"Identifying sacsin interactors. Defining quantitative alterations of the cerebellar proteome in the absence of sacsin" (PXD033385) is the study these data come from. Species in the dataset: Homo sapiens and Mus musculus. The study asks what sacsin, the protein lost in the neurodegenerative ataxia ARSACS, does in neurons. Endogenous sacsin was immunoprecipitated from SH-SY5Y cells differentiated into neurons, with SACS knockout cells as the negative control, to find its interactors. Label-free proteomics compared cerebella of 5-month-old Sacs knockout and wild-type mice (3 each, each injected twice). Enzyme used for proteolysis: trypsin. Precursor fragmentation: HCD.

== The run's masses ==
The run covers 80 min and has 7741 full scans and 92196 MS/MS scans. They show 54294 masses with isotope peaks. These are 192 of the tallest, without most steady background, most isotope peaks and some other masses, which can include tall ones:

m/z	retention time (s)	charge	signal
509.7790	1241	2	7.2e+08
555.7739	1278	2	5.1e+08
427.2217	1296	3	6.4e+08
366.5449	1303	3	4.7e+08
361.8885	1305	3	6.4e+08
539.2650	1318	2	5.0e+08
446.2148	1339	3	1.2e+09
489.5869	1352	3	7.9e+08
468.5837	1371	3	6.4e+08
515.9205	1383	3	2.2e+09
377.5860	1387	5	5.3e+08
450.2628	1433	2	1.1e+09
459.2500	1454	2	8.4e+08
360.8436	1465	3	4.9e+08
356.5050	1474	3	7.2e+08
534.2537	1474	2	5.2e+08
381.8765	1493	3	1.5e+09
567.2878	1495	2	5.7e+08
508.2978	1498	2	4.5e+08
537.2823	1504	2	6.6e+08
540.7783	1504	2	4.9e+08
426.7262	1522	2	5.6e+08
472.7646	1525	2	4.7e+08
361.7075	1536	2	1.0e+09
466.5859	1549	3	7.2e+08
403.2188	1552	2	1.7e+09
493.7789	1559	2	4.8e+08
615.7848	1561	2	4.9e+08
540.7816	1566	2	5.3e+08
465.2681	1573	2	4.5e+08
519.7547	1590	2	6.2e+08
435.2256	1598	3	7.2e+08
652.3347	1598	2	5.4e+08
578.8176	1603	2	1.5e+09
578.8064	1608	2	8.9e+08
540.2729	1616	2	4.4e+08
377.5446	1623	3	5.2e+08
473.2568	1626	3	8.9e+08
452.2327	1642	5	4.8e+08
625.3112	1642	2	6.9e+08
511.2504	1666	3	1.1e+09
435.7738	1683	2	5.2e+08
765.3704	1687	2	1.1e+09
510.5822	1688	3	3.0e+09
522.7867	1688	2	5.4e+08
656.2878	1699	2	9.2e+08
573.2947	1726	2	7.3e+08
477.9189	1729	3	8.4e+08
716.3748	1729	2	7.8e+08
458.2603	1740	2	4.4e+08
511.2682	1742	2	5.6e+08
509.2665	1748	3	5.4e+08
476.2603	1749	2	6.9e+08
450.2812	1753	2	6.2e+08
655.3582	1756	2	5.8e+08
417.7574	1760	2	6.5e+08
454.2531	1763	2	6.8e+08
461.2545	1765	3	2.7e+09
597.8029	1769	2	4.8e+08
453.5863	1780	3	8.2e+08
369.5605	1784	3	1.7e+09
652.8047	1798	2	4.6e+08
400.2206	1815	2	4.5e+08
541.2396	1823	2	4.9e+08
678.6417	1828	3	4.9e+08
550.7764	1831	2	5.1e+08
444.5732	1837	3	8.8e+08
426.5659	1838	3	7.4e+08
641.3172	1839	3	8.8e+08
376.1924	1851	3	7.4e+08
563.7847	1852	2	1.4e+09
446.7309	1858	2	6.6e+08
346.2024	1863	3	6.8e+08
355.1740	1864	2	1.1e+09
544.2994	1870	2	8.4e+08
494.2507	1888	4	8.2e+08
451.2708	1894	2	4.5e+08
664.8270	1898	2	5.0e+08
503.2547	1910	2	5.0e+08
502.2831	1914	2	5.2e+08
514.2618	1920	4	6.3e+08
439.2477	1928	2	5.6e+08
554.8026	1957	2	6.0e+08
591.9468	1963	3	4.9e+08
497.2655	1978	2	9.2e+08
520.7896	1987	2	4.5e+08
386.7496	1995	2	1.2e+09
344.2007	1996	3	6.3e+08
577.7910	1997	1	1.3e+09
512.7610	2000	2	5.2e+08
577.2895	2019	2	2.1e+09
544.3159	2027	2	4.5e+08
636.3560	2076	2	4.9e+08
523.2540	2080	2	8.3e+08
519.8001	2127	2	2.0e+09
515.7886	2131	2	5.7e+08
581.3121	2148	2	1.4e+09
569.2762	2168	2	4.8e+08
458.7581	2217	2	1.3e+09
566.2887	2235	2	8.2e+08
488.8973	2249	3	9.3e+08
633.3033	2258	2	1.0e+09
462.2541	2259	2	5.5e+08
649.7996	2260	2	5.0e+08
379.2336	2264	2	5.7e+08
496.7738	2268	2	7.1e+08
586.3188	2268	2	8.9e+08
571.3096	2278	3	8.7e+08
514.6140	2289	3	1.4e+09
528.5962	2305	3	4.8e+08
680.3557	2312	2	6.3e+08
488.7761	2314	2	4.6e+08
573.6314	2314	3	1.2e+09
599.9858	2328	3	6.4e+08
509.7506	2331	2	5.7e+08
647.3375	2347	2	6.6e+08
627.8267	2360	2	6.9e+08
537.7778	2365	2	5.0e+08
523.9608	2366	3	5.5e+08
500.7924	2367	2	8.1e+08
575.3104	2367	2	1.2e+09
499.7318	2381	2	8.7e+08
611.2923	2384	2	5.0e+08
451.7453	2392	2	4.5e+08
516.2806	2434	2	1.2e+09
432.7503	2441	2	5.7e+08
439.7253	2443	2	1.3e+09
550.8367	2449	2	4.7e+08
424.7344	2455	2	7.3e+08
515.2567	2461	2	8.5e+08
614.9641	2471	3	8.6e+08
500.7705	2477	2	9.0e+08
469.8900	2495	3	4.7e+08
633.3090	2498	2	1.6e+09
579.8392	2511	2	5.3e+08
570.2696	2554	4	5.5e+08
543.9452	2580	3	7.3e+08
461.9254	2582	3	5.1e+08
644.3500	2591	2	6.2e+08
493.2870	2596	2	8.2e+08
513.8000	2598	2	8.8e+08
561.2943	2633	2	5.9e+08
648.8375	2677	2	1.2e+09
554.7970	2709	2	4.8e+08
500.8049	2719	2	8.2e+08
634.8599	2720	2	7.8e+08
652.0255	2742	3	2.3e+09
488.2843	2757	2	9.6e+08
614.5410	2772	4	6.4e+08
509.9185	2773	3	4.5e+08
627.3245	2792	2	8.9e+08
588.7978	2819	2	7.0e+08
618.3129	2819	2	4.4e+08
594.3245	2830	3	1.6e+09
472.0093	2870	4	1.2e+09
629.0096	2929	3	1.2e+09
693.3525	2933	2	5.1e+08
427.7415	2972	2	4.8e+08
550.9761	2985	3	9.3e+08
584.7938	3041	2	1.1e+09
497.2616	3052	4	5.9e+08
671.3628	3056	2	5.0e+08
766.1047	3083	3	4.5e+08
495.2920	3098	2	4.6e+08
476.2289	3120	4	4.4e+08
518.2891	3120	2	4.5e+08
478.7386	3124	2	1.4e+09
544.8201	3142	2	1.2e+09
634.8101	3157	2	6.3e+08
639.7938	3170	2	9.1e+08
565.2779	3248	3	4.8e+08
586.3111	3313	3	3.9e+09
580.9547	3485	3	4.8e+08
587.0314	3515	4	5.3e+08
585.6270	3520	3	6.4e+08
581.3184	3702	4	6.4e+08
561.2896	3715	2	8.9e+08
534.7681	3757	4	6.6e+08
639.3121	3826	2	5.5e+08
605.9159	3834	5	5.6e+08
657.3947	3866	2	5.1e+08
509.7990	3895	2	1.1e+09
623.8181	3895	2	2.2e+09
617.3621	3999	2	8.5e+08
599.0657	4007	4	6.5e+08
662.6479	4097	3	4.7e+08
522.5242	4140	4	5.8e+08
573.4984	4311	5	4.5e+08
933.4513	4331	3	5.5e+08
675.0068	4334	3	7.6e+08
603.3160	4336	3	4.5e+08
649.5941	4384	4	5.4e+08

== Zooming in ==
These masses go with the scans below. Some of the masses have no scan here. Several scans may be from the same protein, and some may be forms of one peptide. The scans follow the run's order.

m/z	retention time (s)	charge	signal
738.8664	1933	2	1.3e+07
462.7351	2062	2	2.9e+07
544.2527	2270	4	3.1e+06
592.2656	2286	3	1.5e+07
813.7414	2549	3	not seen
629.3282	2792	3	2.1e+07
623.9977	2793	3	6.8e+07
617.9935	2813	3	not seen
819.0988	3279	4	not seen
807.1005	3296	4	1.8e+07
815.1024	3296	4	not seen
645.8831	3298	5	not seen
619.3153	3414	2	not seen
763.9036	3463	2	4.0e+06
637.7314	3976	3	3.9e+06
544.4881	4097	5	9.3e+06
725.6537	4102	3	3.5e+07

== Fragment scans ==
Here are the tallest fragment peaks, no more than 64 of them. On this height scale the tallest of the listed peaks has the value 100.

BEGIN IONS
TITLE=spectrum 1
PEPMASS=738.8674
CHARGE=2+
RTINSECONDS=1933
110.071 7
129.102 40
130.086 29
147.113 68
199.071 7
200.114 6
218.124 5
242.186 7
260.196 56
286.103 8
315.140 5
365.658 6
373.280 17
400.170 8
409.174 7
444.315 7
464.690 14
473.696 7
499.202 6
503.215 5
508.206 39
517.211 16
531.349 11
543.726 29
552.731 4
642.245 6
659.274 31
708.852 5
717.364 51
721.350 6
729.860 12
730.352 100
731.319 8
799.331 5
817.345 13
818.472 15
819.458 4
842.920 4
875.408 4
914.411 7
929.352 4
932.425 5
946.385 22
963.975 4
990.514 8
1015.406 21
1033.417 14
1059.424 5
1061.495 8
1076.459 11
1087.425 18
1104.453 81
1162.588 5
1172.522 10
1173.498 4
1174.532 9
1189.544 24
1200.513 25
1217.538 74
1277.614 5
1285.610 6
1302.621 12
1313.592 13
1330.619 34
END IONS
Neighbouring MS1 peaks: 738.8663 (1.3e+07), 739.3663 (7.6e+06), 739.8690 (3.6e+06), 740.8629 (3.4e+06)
Ion assignments:
m/z 730.352: p-NH3++
m/z 1104.453: b11
m/z 1217.538: b12
m/z 147.113: y1
m/z 260.196: y2
m/z 129.102: y1-H2O
m/z 508.206: b10-H2O++
m/z 1330.619: b13
m/z 659.274: b6
m/z 130.086: y1-NH3
m/z 543.726: b11-H2O++
m/z 1200.513: b12-NH3
m/z 1189.544: a12
m/z 946.385: b9
m/z 1015.406: b10-H2O
m/z 1087.425: b11-NH3
m/z 373.280: y3
m/z 517.211: b10++
m/z 1033.417: b10
m/z 464.690: b9-H2O++
m/z 817.345: b8
m/z 1313.592: b13-NH3
m/z 1302.621: a13
m/z 729.860: p-H2O++
m/z 531.349: y5
m/z 1076.459: a11
m/z 990.514: y10
m/z 400.170: b8-H2O++
m/z 242.186: y2-H2O
m/z 409.174: b8++
m/z 444.315: y4
m/z 473.696: b9++
m/z 200.114: b1
m/z 642.245: b6-NH3
m/z 365.658: b7++
m/z 799.331: b8-H2O
m/z 1277.614: y13
m/z 315.140: b2
m/z 1162.588: y12
m/z 929.352: b9-NH3
m/z 552.731: b11++
Candidate: [Carbamyl]-RDTAGDASESALLK
Chance of being right: 75%
Not ruled out: n/a
Protein: Sodium/potassium-transporting ATPase subunit alpha-2 (Atp1a2, Q6PIE5), if the peptide is right

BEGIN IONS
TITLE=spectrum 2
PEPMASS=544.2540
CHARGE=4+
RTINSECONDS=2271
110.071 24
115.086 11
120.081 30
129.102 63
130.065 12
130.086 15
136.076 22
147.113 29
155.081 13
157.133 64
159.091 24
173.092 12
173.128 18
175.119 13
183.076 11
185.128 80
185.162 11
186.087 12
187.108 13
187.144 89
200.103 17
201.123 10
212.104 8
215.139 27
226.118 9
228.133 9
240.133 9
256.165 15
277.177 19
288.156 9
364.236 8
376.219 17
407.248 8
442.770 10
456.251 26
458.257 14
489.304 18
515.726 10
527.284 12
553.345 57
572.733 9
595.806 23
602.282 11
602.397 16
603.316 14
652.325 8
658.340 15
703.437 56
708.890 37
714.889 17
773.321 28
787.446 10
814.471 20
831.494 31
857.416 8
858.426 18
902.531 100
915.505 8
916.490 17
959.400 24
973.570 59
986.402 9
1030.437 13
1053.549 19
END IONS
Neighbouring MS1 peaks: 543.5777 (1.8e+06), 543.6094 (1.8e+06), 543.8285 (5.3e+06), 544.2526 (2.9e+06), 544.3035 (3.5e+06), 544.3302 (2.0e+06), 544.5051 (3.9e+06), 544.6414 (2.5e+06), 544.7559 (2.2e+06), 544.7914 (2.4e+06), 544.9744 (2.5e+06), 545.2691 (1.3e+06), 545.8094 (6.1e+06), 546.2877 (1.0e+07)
Ion assignments:
m/z 129.102: y1-H2O
m/z 147.113: y1
m/z 773.321: y6
m/z 110.071: immonium H
m/z 959.400: y7
m/z 159.091: immonium W
m/z 136.076: immonium Y
m/z 130.086: y1-NH3
m/z 1030.437: y8
m/z 173.092: a2
m/z 183.076: b2-H2O
m/z 515.726: y8++
Candidate: EAQKYPNAELAWCQEEHK
Chance of being right: 60%
Not ruled out: n/a
Protein: 2-oxoglutarate dehydrogenase complex component E1 (Ogdh, Q60597), if the peptide is right

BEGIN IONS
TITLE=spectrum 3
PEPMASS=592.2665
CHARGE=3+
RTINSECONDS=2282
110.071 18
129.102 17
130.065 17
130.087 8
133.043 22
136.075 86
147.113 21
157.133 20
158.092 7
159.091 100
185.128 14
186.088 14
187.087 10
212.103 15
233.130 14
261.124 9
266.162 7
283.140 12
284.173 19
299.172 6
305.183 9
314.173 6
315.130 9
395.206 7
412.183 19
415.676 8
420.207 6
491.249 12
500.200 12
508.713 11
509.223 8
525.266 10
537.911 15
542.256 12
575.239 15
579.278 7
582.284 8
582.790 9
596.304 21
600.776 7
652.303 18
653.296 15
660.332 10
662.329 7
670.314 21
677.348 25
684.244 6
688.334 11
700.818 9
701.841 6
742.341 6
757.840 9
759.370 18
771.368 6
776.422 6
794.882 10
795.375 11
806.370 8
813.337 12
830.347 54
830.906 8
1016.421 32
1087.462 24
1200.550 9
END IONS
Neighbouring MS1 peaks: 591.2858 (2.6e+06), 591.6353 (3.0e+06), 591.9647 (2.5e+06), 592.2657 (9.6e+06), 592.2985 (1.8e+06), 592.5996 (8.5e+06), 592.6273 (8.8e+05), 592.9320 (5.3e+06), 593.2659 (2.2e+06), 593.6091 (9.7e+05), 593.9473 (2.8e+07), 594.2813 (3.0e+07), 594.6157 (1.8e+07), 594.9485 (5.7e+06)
Ion assignments:
m/z 159.091: immonium W
m/z 136.075: immonium Y
m/z 830.347: y6
m/z 1016.421: y7
m/z 1087.462: y8
m/z 133.043: immonium C(cam)
m/z 670.314: y5
m/z 596.304: internal PNAELA
m/z 147.113: y1
m/z 412.183: internal PNAE
m/z 284.173: y2
m/z 652.303: y5-H2O
m/z 110.071: immonium H
m/z 759.370: b7
m/z 129.102: y1-H2O
m/z 212.103: internal PN
m/z 537.911: y13+++
m/z 575.239: b5
m/z 653.296: y5-NH3
m/z 233.130: a2
m/z 186.088: internal NA
m/z 542.256: y4
m/z 283.140: internal PNA
m/z 500.200: y7-NH3++
m/z 508.713: y7++
m/z 688.334: b6
m/z 525.266: internal PNAEL
m/z 660.332: a6
m/z 315.130: internal NAE
m/z 700.818: y11++
m/z 1200.550: y9
m/z 261.124: b2
m/z 757.840: y12++
m/z 806.370: y13++
m/z 415.676: y6++
m/z 130.087: y1-NH3
m/z 266.162: y2-H2O
m/z 600.776: y9++
m/z 395.206: y3-H2O
m/z 158.092: internal NA-CO
m/z 742.341: b7-NH3
m/z 314.173: internal AEL
Candidate: YPNAELAWC[Carbamidomethyl]QEEHK
Chance of being right: 99%
Not ruled out: n/a
Protein: 2-oxoglutarate dehydrogenase complex component E1 (Ogdh, Q60597)
Likely co-fragmented peptide: LAWVSHDSTVSVADASK (3+, m/z 591.63): b2 185.128, y3 305.183, y4 420.207, y5 491.249, y7 677.348

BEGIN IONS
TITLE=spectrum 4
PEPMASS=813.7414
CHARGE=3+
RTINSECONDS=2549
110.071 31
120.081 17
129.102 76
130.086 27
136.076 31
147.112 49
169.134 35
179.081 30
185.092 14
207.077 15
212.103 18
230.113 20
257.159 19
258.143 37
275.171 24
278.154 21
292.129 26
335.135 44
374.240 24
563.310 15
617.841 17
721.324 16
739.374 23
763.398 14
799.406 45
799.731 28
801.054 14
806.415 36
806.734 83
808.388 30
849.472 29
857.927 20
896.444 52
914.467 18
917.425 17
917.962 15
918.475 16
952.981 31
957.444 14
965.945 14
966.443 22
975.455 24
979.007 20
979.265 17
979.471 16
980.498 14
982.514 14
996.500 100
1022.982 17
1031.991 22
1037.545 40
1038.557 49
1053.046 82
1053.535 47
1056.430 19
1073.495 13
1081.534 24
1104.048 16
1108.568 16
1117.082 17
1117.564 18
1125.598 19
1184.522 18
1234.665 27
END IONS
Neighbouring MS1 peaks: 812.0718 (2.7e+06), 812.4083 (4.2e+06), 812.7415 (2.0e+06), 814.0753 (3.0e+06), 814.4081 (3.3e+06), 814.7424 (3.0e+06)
Ion assignments:
m/z 996.500: y17++
m/z 1053.046: y18++
m/z 129.102: y1-H2O
m/z 896.444: y15++
m/z 1038.557: y9
m/z 147.112: y1
m/z 335.135: b2
m/z 952.981: y16++
m/z 136.076: immonium Y
m/z 110.071: immonium H
m/z 179.081: a1
m/z 130.086: y1-NH3
m/z 1081.534: b18++
m/z 975.455: b16++
m/z 966.443: b16-H2O++
m/z 1031.991: b17++
m/z 278.154: y2
m/z 1125.598: y10
m/z 1022.982: b17-H2O++
m/z 1117.082: y19++
m/z 917.425: b15-NH3++
m/z 1108.568: y10-NH3
m/z 563.310: y10++
m/z 207.077: b1
m/z 185.092: internal SP
m/z 763.398: y13++
Candidate: [Carbamyl]-YQLSIHEREDSPQSHVLVMK
Chance of being right: 70%
Not ruled out: n/a
Protein: Sodium/potassium-transporting ATPase subunit alpha-2 (Atp1a2, Q6PIE5), if the peptide is right

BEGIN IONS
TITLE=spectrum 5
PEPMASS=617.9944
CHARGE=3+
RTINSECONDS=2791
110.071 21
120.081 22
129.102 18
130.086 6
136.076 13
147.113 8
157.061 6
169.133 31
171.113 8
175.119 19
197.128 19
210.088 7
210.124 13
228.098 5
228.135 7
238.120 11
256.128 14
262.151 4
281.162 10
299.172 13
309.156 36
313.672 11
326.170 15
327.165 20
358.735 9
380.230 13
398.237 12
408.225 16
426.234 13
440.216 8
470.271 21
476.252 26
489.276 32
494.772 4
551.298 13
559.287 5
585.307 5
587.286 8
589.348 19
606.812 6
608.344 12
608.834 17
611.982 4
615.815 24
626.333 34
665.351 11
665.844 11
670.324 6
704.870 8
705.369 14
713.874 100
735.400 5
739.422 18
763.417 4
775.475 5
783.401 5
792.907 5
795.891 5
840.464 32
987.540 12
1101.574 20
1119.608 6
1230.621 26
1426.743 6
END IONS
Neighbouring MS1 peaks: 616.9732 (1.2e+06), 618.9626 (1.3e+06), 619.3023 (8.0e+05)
Ion assignments:
m/z 713.874: y13++
m/z 309.156: b4-H2O
m/z 626.333: y6
m/z 840.464: y8
m/z 489.276: y5
m/z 169.133: internal VP-CO
m/z 1230.621: y11
m/z 476.252: internal NFTI
m/z 615.815: y11++
m/z 120.081: immonium F
m/z 110.071: immonium H
m/z 327.165: b4
m/z 1101.574: y10
m/z 197.128: internal VP
m/z 175.119: y1
m/z 739.422: y7
m/z 408.225: b5-H2O
m/z 326.170: internal PVE
m/z 705.369: y13-NH3++
m/z 256.128: internal S[Dehydrated]SV
m/z 551.298: y10++
m/z 426.234: b5
m/z 299.172: a4
m/z 398.237: a5
m/z 987.540: y9
m/z 665.351: y12++
m/z 238.120: internal S[Dehydrated]SV-H2O
m/z 313.672: y6++
m/z 587.286: internal PVENF
m/z 440.216: internal PVEN
m/z 704.870: y13-H2O++
m/z 171.113: b2
m/z 210.088: internal AS[Dehydrated]S-H2O
m/z 228.135: internal GGL
m/z 1426.743: y13
m/z 157.061: internal S[Dehydrated]S
m/z 606.812: y11-H2O++
m/z 228.098: internal AS[Dehydrated]S
m/z 262.151: y2
m/z 763.417: y14++
m/z 611.982: p-H2O+++
Candidate: VAS[Dehydrated]SVPVENFTIHGGLSR
Chance of being right: 45%
Not ruled out: VASS[Dehydrated]VPVENFTIHGGLSR (45%)
The fragments leave the site open.
Protein: 2-oxoglutarate dehydrogenase complex component E1 (Ogdh, Q60597)

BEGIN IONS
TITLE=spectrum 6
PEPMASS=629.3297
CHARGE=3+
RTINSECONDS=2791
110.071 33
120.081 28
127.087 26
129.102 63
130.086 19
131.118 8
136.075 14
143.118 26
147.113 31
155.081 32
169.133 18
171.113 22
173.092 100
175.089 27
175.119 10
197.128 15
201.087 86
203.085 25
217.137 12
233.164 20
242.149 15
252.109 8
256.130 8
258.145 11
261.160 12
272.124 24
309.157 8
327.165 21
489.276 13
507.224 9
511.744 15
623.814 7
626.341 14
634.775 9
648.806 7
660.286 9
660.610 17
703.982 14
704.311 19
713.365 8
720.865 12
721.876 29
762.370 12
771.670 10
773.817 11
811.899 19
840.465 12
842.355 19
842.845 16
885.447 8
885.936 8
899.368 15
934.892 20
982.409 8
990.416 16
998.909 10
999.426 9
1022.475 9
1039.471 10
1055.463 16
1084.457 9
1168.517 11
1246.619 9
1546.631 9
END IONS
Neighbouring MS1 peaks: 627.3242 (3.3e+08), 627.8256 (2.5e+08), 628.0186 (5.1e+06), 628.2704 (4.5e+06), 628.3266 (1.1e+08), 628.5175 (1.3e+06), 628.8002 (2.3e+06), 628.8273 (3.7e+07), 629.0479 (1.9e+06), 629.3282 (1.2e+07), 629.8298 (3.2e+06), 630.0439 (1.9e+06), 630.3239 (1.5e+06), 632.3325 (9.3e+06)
Ion assignments: none
Candidate: unassigned

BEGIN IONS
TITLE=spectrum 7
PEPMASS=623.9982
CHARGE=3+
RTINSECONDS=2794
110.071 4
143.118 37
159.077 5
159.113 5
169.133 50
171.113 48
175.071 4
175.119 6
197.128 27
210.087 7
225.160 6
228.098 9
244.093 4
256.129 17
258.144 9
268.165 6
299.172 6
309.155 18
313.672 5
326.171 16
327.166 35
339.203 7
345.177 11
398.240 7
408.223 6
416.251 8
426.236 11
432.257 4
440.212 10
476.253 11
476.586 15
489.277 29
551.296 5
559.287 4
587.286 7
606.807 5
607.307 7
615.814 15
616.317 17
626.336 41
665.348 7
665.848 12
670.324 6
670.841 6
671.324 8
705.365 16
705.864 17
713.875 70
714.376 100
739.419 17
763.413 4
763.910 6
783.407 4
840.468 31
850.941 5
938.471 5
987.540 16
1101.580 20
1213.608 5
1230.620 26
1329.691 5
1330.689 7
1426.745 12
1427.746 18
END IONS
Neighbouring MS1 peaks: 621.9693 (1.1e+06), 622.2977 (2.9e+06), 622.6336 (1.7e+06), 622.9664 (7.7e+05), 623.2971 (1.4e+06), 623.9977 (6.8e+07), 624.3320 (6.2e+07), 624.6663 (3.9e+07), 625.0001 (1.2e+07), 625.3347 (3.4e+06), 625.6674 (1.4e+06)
Ion assignments:
m/z 714.376: y13++ isotope
m/z 713.875: y13++
m/z 169.133: internal VP-CO
m/z 171.113: b2
m/z 626.336: y6
m/z 143.118: a2
m/z 327.166: b4-H2O
m/z 840.468: y8
m/z 489.277: y5
m/z 197.128: internal VP
m/z 1230.620: y11
m/z 1101.580: y10
m/z 1427.746: y13 isotope
m/z 739.419: y7
m/z 616.317: y11++ isotope
m/z 705.864: y13-NH3++ isotope
m/z 326.171: internal PVE
m/z 705.365: y13-NH3++
m/z 987.540: y9
m/z 615.814: y11++
m/z 1426.745: y13
m/z 426.236: b5-H2O
m/z 476.253: internal NFTI
m/z 345.177: b4
m/z 440.212: internal PVEN
m/z 258.144: b3
m/z 587.286: internal PVENF
m/z 665.348: y12++
m/z 607.307: y11-NH3++
m/z 1330.689: y12 isotope
m/z 175.119: y1
m/z 763.910: y14++ isotope
m/z 1329.691: y12
m/z 551.296: y10++
m/z 313.672: y6++
m/z 606.807: y11-H2O++
m/z 159.077: internal AS
m/z 110.071: immonium H
m/z 175.071: internal SS
m/z 763.413: y14++
m/z 244.093: internal EN
m/z 432.257: y4
Candidate: VASSVPVENFTIHGGLSR
Chance of being right: 99%
Not ruled out: n/a
Protein: 2-oxoglutarate dehydrogenase complex component E1 (Ogdh, Q60597)

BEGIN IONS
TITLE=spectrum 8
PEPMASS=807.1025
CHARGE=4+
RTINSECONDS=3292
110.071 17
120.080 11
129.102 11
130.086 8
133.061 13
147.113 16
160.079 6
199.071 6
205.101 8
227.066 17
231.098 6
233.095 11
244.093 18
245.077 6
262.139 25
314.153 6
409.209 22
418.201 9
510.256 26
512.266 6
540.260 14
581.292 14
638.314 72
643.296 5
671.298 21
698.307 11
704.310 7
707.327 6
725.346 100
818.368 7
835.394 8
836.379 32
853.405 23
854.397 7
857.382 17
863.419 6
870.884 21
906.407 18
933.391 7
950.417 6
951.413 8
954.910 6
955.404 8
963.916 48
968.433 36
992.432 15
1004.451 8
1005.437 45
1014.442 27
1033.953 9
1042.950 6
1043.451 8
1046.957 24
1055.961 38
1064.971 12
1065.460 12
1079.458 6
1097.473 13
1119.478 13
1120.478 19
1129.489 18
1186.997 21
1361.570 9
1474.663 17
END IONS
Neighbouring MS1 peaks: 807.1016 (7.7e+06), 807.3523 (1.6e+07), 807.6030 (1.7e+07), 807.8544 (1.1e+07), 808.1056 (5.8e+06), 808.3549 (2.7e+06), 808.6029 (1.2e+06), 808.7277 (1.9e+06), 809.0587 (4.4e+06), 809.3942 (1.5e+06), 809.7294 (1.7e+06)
Ion assignments:
m/z 725.346: y7
m/z 638.314: y6
m/z 963.916: b16++
m/z 1005.437: b17-H2O++
m/z 1055.961: b18-H2O++
m/z 968.433: y9
m/z 836.379: y8-NH3
m/z 1014.442: b17++
m/z 510.256: y4
m/z 262.139: y2
m/z 853.405: y8
m/z 409.209: y3
m/z 671.298: b6
m/z 1186.997: b20++
m/z 870.884: b14++
m/z 1120.478: b19-H2O++
m/z 244.093: internal DQ
m/z 1129.489: b19++
m/z 906.407: b15++
m/z 1474.663: b12
m/z 110.071: immonium H
m/z 227.066: internal ED-H2O
m/z 857.382: b7
m/z 147.113: y1
m/z 540.260: b5
m/z 581.292: y5
m/z 1119.478: b9
m/z 1097.473: y10
m/z 1064.971: b18++
m/z 120.080: immonium F
m/z 233.095: b2
m/z 129.102: y1-H2O
m/z 418.201: y8-H2O++
m/z 1361.570: b11
m/z 130.086: y1-NH3
m/z 1004.451: b8
m/z 205.101: a2
m/z 835.394: y8-H2O
m/z 951.413: y9-NH3
m/z 955.404: b16-NH3++
m/z 512.266: a5
m/z 950.417: y9-H2O
m/z 1079.458: y10-H2O
m/z 231.098: internal TE
m/z 954.910: b16-H2O++
m/z 245.077: internal ED
m/z 314.153: b3-H2O
Candidate: MTVAHMWFDNQIHEADTTEDQSGATFDK
Chance of being right: 99%
Not ruled out: n/a
Protein: Sodium/potassium-transporting ATPase subunit alpha-2 (Atp1a2, Q6PIE5)

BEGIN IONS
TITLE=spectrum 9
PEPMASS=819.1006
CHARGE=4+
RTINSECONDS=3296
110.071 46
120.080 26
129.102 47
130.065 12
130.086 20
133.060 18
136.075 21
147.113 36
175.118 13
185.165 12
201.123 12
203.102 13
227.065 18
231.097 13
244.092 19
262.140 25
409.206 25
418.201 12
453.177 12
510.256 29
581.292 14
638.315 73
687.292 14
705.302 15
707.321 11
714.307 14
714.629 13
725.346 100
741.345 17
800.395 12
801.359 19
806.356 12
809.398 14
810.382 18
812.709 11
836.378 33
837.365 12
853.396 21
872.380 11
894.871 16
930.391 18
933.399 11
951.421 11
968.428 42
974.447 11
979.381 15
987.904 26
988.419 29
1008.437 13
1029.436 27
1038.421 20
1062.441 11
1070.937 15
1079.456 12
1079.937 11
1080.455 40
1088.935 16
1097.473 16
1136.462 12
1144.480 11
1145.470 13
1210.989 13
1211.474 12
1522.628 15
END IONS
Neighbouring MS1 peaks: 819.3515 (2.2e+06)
Ion assignments:
m/z 725.346: y7
m/z 638.315: y6
m/z 129.102: y1-H2O
m/z 110.071: immonium H
m/z 968.428: y9
m/z 1080.455: y10-NH3
m/z 147.113: y1
m/z 836.378: y8-NH3
m/z 988.419: y18-NH3++
m/z 510.256: y4
m/z 1029.436: b17-H2O++
m/z 987.904: b16++
m/z 120.080: immonium F
m/z 409.206: y3
m/z 262.140: y2
m/z 853.396: y8
m/z 1038.421: b17++
m/z 130.086: y1-NH3
m/z 244.092: internal DQ
m/z 930.391: b15++
m/z 1097.473: y10
m/z 894.871: b14++
m/z 1088.935: b18++
m/z 1522.628: b12
m/z 979.381: b16-NH3++
m/z 581.292: y5
m/z 687.292: b6
m/z 1210.989: b20++
m/z 231.097: internal TE
m/z 203.102: internal TT
m/z 418.201: y8-H2O++
m/z 453.177: b7++
m/z 201.123: internal TV
m/z 1079.456: y10-H2O
m/z 1079.937: b18-H2O++
m/z 951.421: y9-NH3
m/z 1144.480: b19-H2O++
Candidate: M[Oxidation]TVAHMW[Dioxidation]FDNQIHEADTTEDQSGATFDK
Chance of being right: 45%
Not ruled out: MTVAHM[Oxidation]W[Dioxidation]FDNQIHEADTTEDQSGATFDK (35%); MTVAH[Oxidation]MW[Dioxidation]FDNQIHEADTTEDQSGATFDK (5%)
The fragments leave the site open.
Protein: Sodium/potassium-transporting ATPase subunit alpha-2 (Atp1a2, Q6PIE5)

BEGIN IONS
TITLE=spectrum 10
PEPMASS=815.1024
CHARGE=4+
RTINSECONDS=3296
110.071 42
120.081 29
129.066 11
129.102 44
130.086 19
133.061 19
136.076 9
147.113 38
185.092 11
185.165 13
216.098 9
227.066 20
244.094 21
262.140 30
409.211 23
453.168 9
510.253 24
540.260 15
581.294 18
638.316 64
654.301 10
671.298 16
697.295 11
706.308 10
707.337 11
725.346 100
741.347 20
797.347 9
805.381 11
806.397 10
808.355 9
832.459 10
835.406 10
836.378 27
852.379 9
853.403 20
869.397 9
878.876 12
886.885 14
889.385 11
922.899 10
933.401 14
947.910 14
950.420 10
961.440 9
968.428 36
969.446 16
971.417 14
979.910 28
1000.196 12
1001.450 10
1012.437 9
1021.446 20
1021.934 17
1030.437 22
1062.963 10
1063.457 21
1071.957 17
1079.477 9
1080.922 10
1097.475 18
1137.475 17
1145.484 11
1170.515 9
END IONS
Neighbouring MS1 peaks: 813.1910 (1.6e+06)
Ion assignments: none
Candidate: not identified

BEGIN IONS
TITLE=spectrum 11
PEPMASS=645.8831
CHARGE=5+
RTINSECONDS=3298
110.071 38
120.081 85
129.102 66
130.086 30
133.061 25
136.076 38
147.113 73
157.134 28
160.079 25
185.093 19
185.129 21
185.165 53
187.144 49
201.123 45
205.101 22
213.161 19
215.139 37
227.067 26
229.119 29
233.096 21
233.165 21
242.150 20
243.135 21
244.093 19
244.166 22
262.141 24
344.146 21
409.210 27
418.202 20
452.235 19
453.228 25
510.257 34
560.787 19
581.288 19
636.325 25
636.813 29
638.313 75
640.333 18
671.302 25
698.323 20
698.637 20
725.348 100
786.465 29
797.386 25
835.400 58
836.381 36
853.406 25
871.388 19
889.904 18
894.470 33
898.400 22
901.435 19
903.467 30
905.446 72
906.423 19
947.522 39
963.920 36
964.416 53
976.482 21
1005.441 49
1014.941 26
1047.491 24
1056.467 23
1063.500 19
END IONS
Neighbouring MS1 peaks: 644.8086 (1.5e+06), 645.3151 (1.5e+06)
The same neutral mass as scan 8, at another charge and at about the same time. Shared peaks include scan 8's b16++, y1, y2, y3, y4, y6, y7 and y8.
Ion assignments:
m/z 725.348: y7
m/z 120.081: immonium F
m/z 638.313: y6
m/z 147.113: y1
m/z 129.102: y1-H2O
m/z 835.400: y8-H2O
m/z 964.416: b16++ isotope
m/z 1005.441: b17-H2O++
m/z 110.071: immonium H
m/z 963.920: b16++
m/z 836.381: y8-NH3
m/z 510.257: y4
m/z 130.086: y1-NH3
m/z 409.210: y3
m/z 853.406: y8
m/z 671.302: b6
m/z 262.141: y2
m/z 205.101: a2
m/z 233.096: b2
m/z 418.202: y8-H2O++
Candidate: MTVAHMWFDNQIHEADTTEDQSGATFDK
Chance of being right: 90%
Not ruled out: n/a
Protein: Sodium/potassium-transporting ATPase subunit alpha-2 (Atp1a2, Q6PIE5)

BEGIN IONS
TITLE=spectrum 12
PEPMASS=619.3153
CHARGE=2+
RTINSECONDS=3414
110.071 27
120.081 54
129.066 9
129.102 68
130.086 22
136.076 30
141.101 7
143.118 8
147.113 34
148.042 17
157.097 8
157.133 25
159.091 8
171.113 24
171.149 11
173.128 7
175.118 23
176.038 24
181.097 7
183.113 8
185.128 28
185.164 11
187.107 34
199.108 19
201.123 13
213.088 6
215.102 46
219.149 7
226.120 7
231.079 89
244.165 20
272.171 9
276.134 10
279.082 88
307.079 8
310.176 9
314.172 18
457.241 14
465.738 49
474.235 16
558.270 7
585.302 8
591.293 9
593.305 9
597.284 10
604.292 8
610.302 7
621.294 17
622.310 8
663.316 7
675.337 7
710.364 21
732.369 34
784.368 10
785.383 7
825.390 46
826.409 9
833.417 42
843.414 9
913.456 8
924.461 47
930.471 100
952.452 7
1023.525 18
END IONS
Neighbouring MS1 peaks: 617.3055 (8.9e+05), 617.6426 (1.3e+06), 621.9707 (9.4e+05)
Ion assignments:
m/z 924.461: y7
m/z 215.102: b2
m/z 825.390: y6
m/z 187.107: a2
m/z 136.076: immonium Y
m/z 175.118: y1
m/z 710.364: y5
m/z 314.172: b3
m/z 1023.525: y8
m/z 597.284: y4
Candidate: DVVVDLVC[Carbamidomethyl]YR
Chance of being right: 99%
Not ruled out: n/a
Protein: 2-oxoglutarate dehydrogenase complex component E1 (Ogdh, Q60597) (or a close relative)

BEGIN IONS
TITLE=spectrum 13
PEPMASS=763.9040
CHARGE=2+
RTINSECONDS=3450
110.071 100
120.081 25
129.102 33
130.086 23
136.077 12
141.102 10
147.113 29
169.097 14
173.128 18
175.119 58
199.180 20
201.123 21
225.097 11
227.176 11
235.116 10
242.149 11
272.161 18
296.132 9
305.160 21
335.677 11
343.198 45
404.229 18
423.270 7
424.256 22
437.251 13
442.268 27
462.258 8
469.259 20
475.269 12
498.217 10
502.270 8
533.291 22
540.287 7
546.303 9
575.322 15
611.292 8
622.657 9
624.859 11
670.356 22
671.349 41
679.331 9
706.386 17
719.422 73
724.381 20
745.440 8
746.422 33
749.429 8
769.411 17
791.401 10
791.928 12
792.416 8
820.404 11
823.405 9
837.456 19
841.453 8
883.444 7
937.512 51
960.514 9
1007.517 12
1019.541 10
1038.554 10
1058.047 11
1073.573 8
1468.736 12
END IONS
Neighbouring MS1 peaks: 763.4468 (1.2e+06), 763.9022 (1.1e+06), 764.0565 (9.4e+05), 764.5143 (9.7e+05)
Ion assignments: none
Candidate: no confident match
Some peaks fit a peptide that may have been co-isolated: LLSHC[Carbamidomethyl]LLVTLASHHPADFTPAVHASLDK (4+, m/z 763.40): y1 147.113, b2 227.176, y4 462.258, y5 533.291, y6 670.356, b6 724.381, y9 937.512, y10 1038.554, y14 1468.736

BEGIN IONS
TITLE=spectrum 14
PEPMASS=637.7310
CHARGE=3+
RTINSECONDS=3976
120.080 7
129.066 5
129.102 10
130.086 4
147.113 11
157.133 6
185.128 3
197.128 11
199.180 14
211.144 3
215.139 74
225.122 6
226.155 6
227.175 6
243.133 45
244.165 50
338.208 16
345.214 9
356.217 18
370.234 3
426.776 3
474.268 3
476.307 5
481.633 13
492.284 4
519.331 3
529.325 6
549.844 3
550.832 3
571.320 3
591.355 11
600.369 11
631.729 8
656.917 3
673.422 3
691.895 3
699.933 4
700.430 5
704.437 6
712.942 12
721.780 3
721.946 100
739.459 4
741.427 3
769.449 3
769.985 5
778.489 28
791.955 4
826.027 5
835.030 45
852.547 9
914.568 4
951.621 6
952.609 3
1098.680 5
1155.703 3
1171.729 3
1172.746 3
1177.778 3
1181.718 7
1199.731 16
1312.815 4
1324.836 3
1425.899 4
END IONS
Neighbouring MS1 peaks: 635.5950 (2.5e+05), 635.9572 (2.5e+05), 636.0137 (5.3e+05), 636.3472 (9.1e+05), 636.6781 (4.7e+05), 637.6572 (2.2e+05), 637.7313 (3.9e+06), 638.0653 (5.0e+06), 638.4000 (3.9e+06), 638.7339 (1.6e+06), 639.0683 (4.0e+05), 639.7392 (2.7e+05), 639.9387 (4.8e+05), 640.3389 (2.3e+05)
Ion assignments:
m/z 721.946: y12++
m/z 215.139: a2
m/z 244.165: y2
m/z 835.030: y14++
m/z 243.133: b2
m/z 778.489: y13++
m/z 356.217: b3
m/z 338.208: b3-H2O
m/z 199.180: internal IL-CO
m/z 712.942: y12-H2O++
m/z 147.113: y1
m/z 591.355: y5
m/z 129.102: y1-H2O
m/z 345.214: y3
m/z 631.729: p-H2O+++
m/z 120.080: immonium F
m/z 529.325: internal PFRK
m/z 225.122: b2-H2O
m/z 226.155: y2-H2O
m/z 227.175: internal IL
m/z 704.437: y6
m/z 826.027: y14-H2O++
m/z 130.086: y1-NH3
m/z 739.459: internal PFRKPL
m/z 914.568: y8
m/z 492.284: y4
m/z 673.422: y11++
m/z 211.144: internal LP
m/z 519.331: y13+++
m/z 474.268: y4-H2O
Candidate: Q[Deamidated]ILLPFRKPLIVFTPK
Chance of being right: 98%
Not ruled out: n/a
Protein: 2-oxoglutarate dehydrogenase complex component E1 (Ogdh, Q60597)

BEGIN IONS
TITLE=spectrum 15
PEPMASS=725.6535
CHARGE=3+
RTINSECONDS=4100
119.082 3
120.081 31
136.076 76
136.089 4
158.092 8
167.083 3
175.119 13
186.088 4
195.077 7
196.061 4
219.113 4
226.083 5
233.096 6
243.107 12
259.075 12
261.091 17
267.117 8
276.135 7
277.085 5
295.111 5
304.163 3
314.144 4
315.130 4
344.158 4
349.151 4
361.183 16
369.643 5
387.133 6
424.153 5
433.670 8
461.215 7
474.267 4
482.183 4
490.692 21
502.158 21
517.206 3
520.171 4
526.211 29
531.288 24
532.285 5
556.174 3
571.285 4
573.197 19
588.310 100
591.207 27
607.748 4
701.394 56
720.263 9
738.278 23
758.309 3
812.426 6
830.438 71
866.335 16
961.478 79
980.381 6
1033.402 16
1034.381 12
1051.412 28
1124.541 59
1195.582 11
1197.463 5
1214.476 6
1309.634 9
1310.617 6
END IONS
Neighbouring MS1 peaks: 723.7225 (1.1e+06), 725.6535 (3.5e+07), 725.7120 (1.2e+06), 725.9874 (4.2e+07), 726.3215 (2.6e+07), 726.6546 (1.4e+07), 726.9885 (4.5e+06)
Ion assignments:
m/z 588.310: y6
m/z 961.478: y9
m/z 136.076: immonium Y
m/z 830.438: y8
m/z 1124.541: y10
m/z 701.394: y7
m/z 120.081: immonium F
m/z 1051.412: b9
m/z 591.207: b5
m/z 531.288: y5
m/z 738.278: b6
m/z 502.158: b4-H2O
m/z 573.197: b5-H2O
m/z 261.091: internal ME
m/z 1033.402: b9-H2O
m/z 866.335: b7
m/z 361.183: y3
m/z 175.119: y1
m/z 1034.381: b9-NH3
m/z 243.107: internal QN
m/z 259.075: b2-H2O
m/z 1195.582: y11
m/z 720.263: b6-H2O
m/z 158.092: y1-NH3
m/z 267.117: internal YM-CO
m/z 461.215: internal AFQN
m/z 276.135: internal FQ
m/z 1214.476: b10
m/z 387.133: b3-H2O
m/z 980.381: b8
m/z 233.096: internal ME-CO
m/z 812.426: y8-H2O
m/z 424.153: internal YME
m/z 277.085: b2
m/z 295.111: internal YM
m/z 474.267: y4
m/z 219.113: internal AF
m/z 344.158: y3-NH3
m/z 315.130: internal QDA
m/z 314.144: internal QNA
m/z 520.171: b4
m/z 186.088: internal NA
m/z 349.151: internal NAY
m/z 571.285: y6-NH3
m/z 304.163: y2
Candidate: EM[Oxidation]QDAFQNAYMELGGLGER
Chance of being right: 99%
Not ruled out: n/a
Protein: Sodium/potassium-transporting ATPase subunit alpha-2 (Atp1a2, Q6PIE5)

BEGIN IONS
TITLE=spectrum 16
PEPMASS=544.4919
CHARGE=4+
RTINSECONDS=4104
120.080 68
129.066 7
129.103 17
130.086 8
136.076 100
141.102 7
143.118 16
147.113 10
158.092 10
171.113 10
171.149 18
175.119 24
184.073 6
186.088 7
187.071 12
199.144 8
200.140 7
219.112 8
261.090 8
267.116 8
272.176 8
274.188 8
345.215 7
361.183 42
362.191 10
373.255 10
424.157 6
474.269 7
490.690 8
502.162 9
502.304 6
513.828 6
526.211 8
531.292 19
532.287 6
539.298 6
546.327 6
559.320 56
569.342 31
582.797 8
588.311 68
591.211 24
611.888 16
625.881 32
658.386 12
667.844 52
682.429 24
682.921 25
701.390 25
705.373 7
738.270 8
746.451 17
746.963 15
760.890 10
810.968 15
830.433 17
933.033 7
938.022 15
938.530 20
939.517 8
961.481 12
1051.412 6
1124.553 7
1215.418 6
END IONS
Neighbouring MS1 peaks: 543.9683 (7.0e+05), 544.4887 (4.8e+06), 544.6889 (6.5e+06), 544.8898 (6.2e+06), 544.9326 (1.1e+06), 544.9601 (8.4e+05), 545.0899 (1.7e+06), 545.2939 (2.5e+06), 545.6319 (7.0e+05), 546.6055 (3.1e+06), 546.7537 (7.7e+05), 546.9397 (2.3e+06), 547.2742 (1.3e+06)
Same neutral mass as scan 15, in a different charge state and at about the same time. The peaks in common include scan 15's y3, y4, y5, y6, y7, y8, y9 and y10.
Ion assignments:
m/z 136.076: immonium Y
m/z 120.080: immonium F
m/z 588.311: y6
m/z 361.183: y3
m/z 701.390: y7
m/z 591.211: b5
m/z 175.119: y1
m/z 531.292: y5
m/z 830.433: y8
m/z 143.118: internal LG-CO
m/z 961.481: y9
m/z 187.071: internal DA
m/z 171.113: internal LG
m/z 158.092: y1-NH3
m/z 502.162: b4-H2O
m/z 261.090: internal ME
m/z 219.112: internal AF
m/z 738.270: b6
m/z 1124.553: y10
m/z 186.088: internal NA
m/z 474.269: y4
m/z 424.157: internal YME
m/z 1051.412: b9
Candidate: EM[Oxidation]QDAFQNAYMELGGLGER
Chance of being right: 99%
Not ruled out: n/a
Protein: Sodium/potassium-transporting ATPase subunit alpha-2 (Atp1a2, Q6PIE5)

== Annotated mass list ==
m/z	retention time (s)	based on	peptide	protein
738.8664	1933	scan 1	[Carbamyl]-RDTAGDASESALLK (uncertain)	Atp1a2, if the peptide is right
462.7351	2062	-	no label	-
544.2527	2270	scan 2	EAQKYPNAELAWCQEEHK (uncertain)	Ogdh, if the peptide is right
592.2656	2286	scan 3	YPNAELAWC[Carbamidomethyl]QEEHK	Ogdh
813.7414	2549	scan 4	[Carbamyl]-YQLSIHEREDSPQSHVLVMK (uncertain)	Atp1a2, if the peptide is right
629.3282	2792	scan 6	no label	-
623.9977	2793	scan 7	VASSVPVENFTIHGGLSR	Ogdh
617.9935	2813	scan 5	VAS[Dehydrated]SVPVENFTIHGGLSR (site uncertain)	Ogdh
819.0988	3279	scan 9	M[Oxidation]TVAHMW[Dioxidation]FDNQIHEADTTEDQSGATFDK (site uncertain)	Atp1a2
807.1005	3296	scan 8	MTVAHMWFDNQIHEADTTEDQSGATFDK	Atp1a2
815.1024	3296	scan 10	no label	-
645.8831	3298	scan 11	MTVAHMWFDNQIHEADTTEDQSGATFDK	Atp1a2
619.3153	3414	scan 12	DVVVDLVC[Carbamidomethyl]YR	Ogdh (or a close relative)
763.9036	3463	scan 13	no label	-
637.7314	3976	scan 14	Q[Deamidated]ILLPFRKPLIVFTPK	Ogdh
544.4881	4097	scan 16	EM[Oxidation]QDAFQNAYMELGGLGER	Atp1a2
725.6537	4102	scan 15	EM[Oxidation]QDAFQNAYMELGGLGER	Atp1a2

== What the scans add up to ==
- Scans 3, 5, 7, 12 and 14: 4 peptides of 2-oxoglutarate dehydrogenase complex component E1 (Ogdh, Q60597). These scans cover residues 500-509, 620-637, 845-860 and 948-961 of its 1023 residues. 1 of the peptides could also come from a close relative. Scan 2 may belong here too.
- Scans 8, 9, 11, 15 and 16: 2 peptides of Sodium/potassium-transporting ATPase subunit alpha-2 (Atp1a2, Q6PIE5). These scans cover residues 384-411 and 530-548 of its 1020 residues. Scans 1 and 4 may belong here too.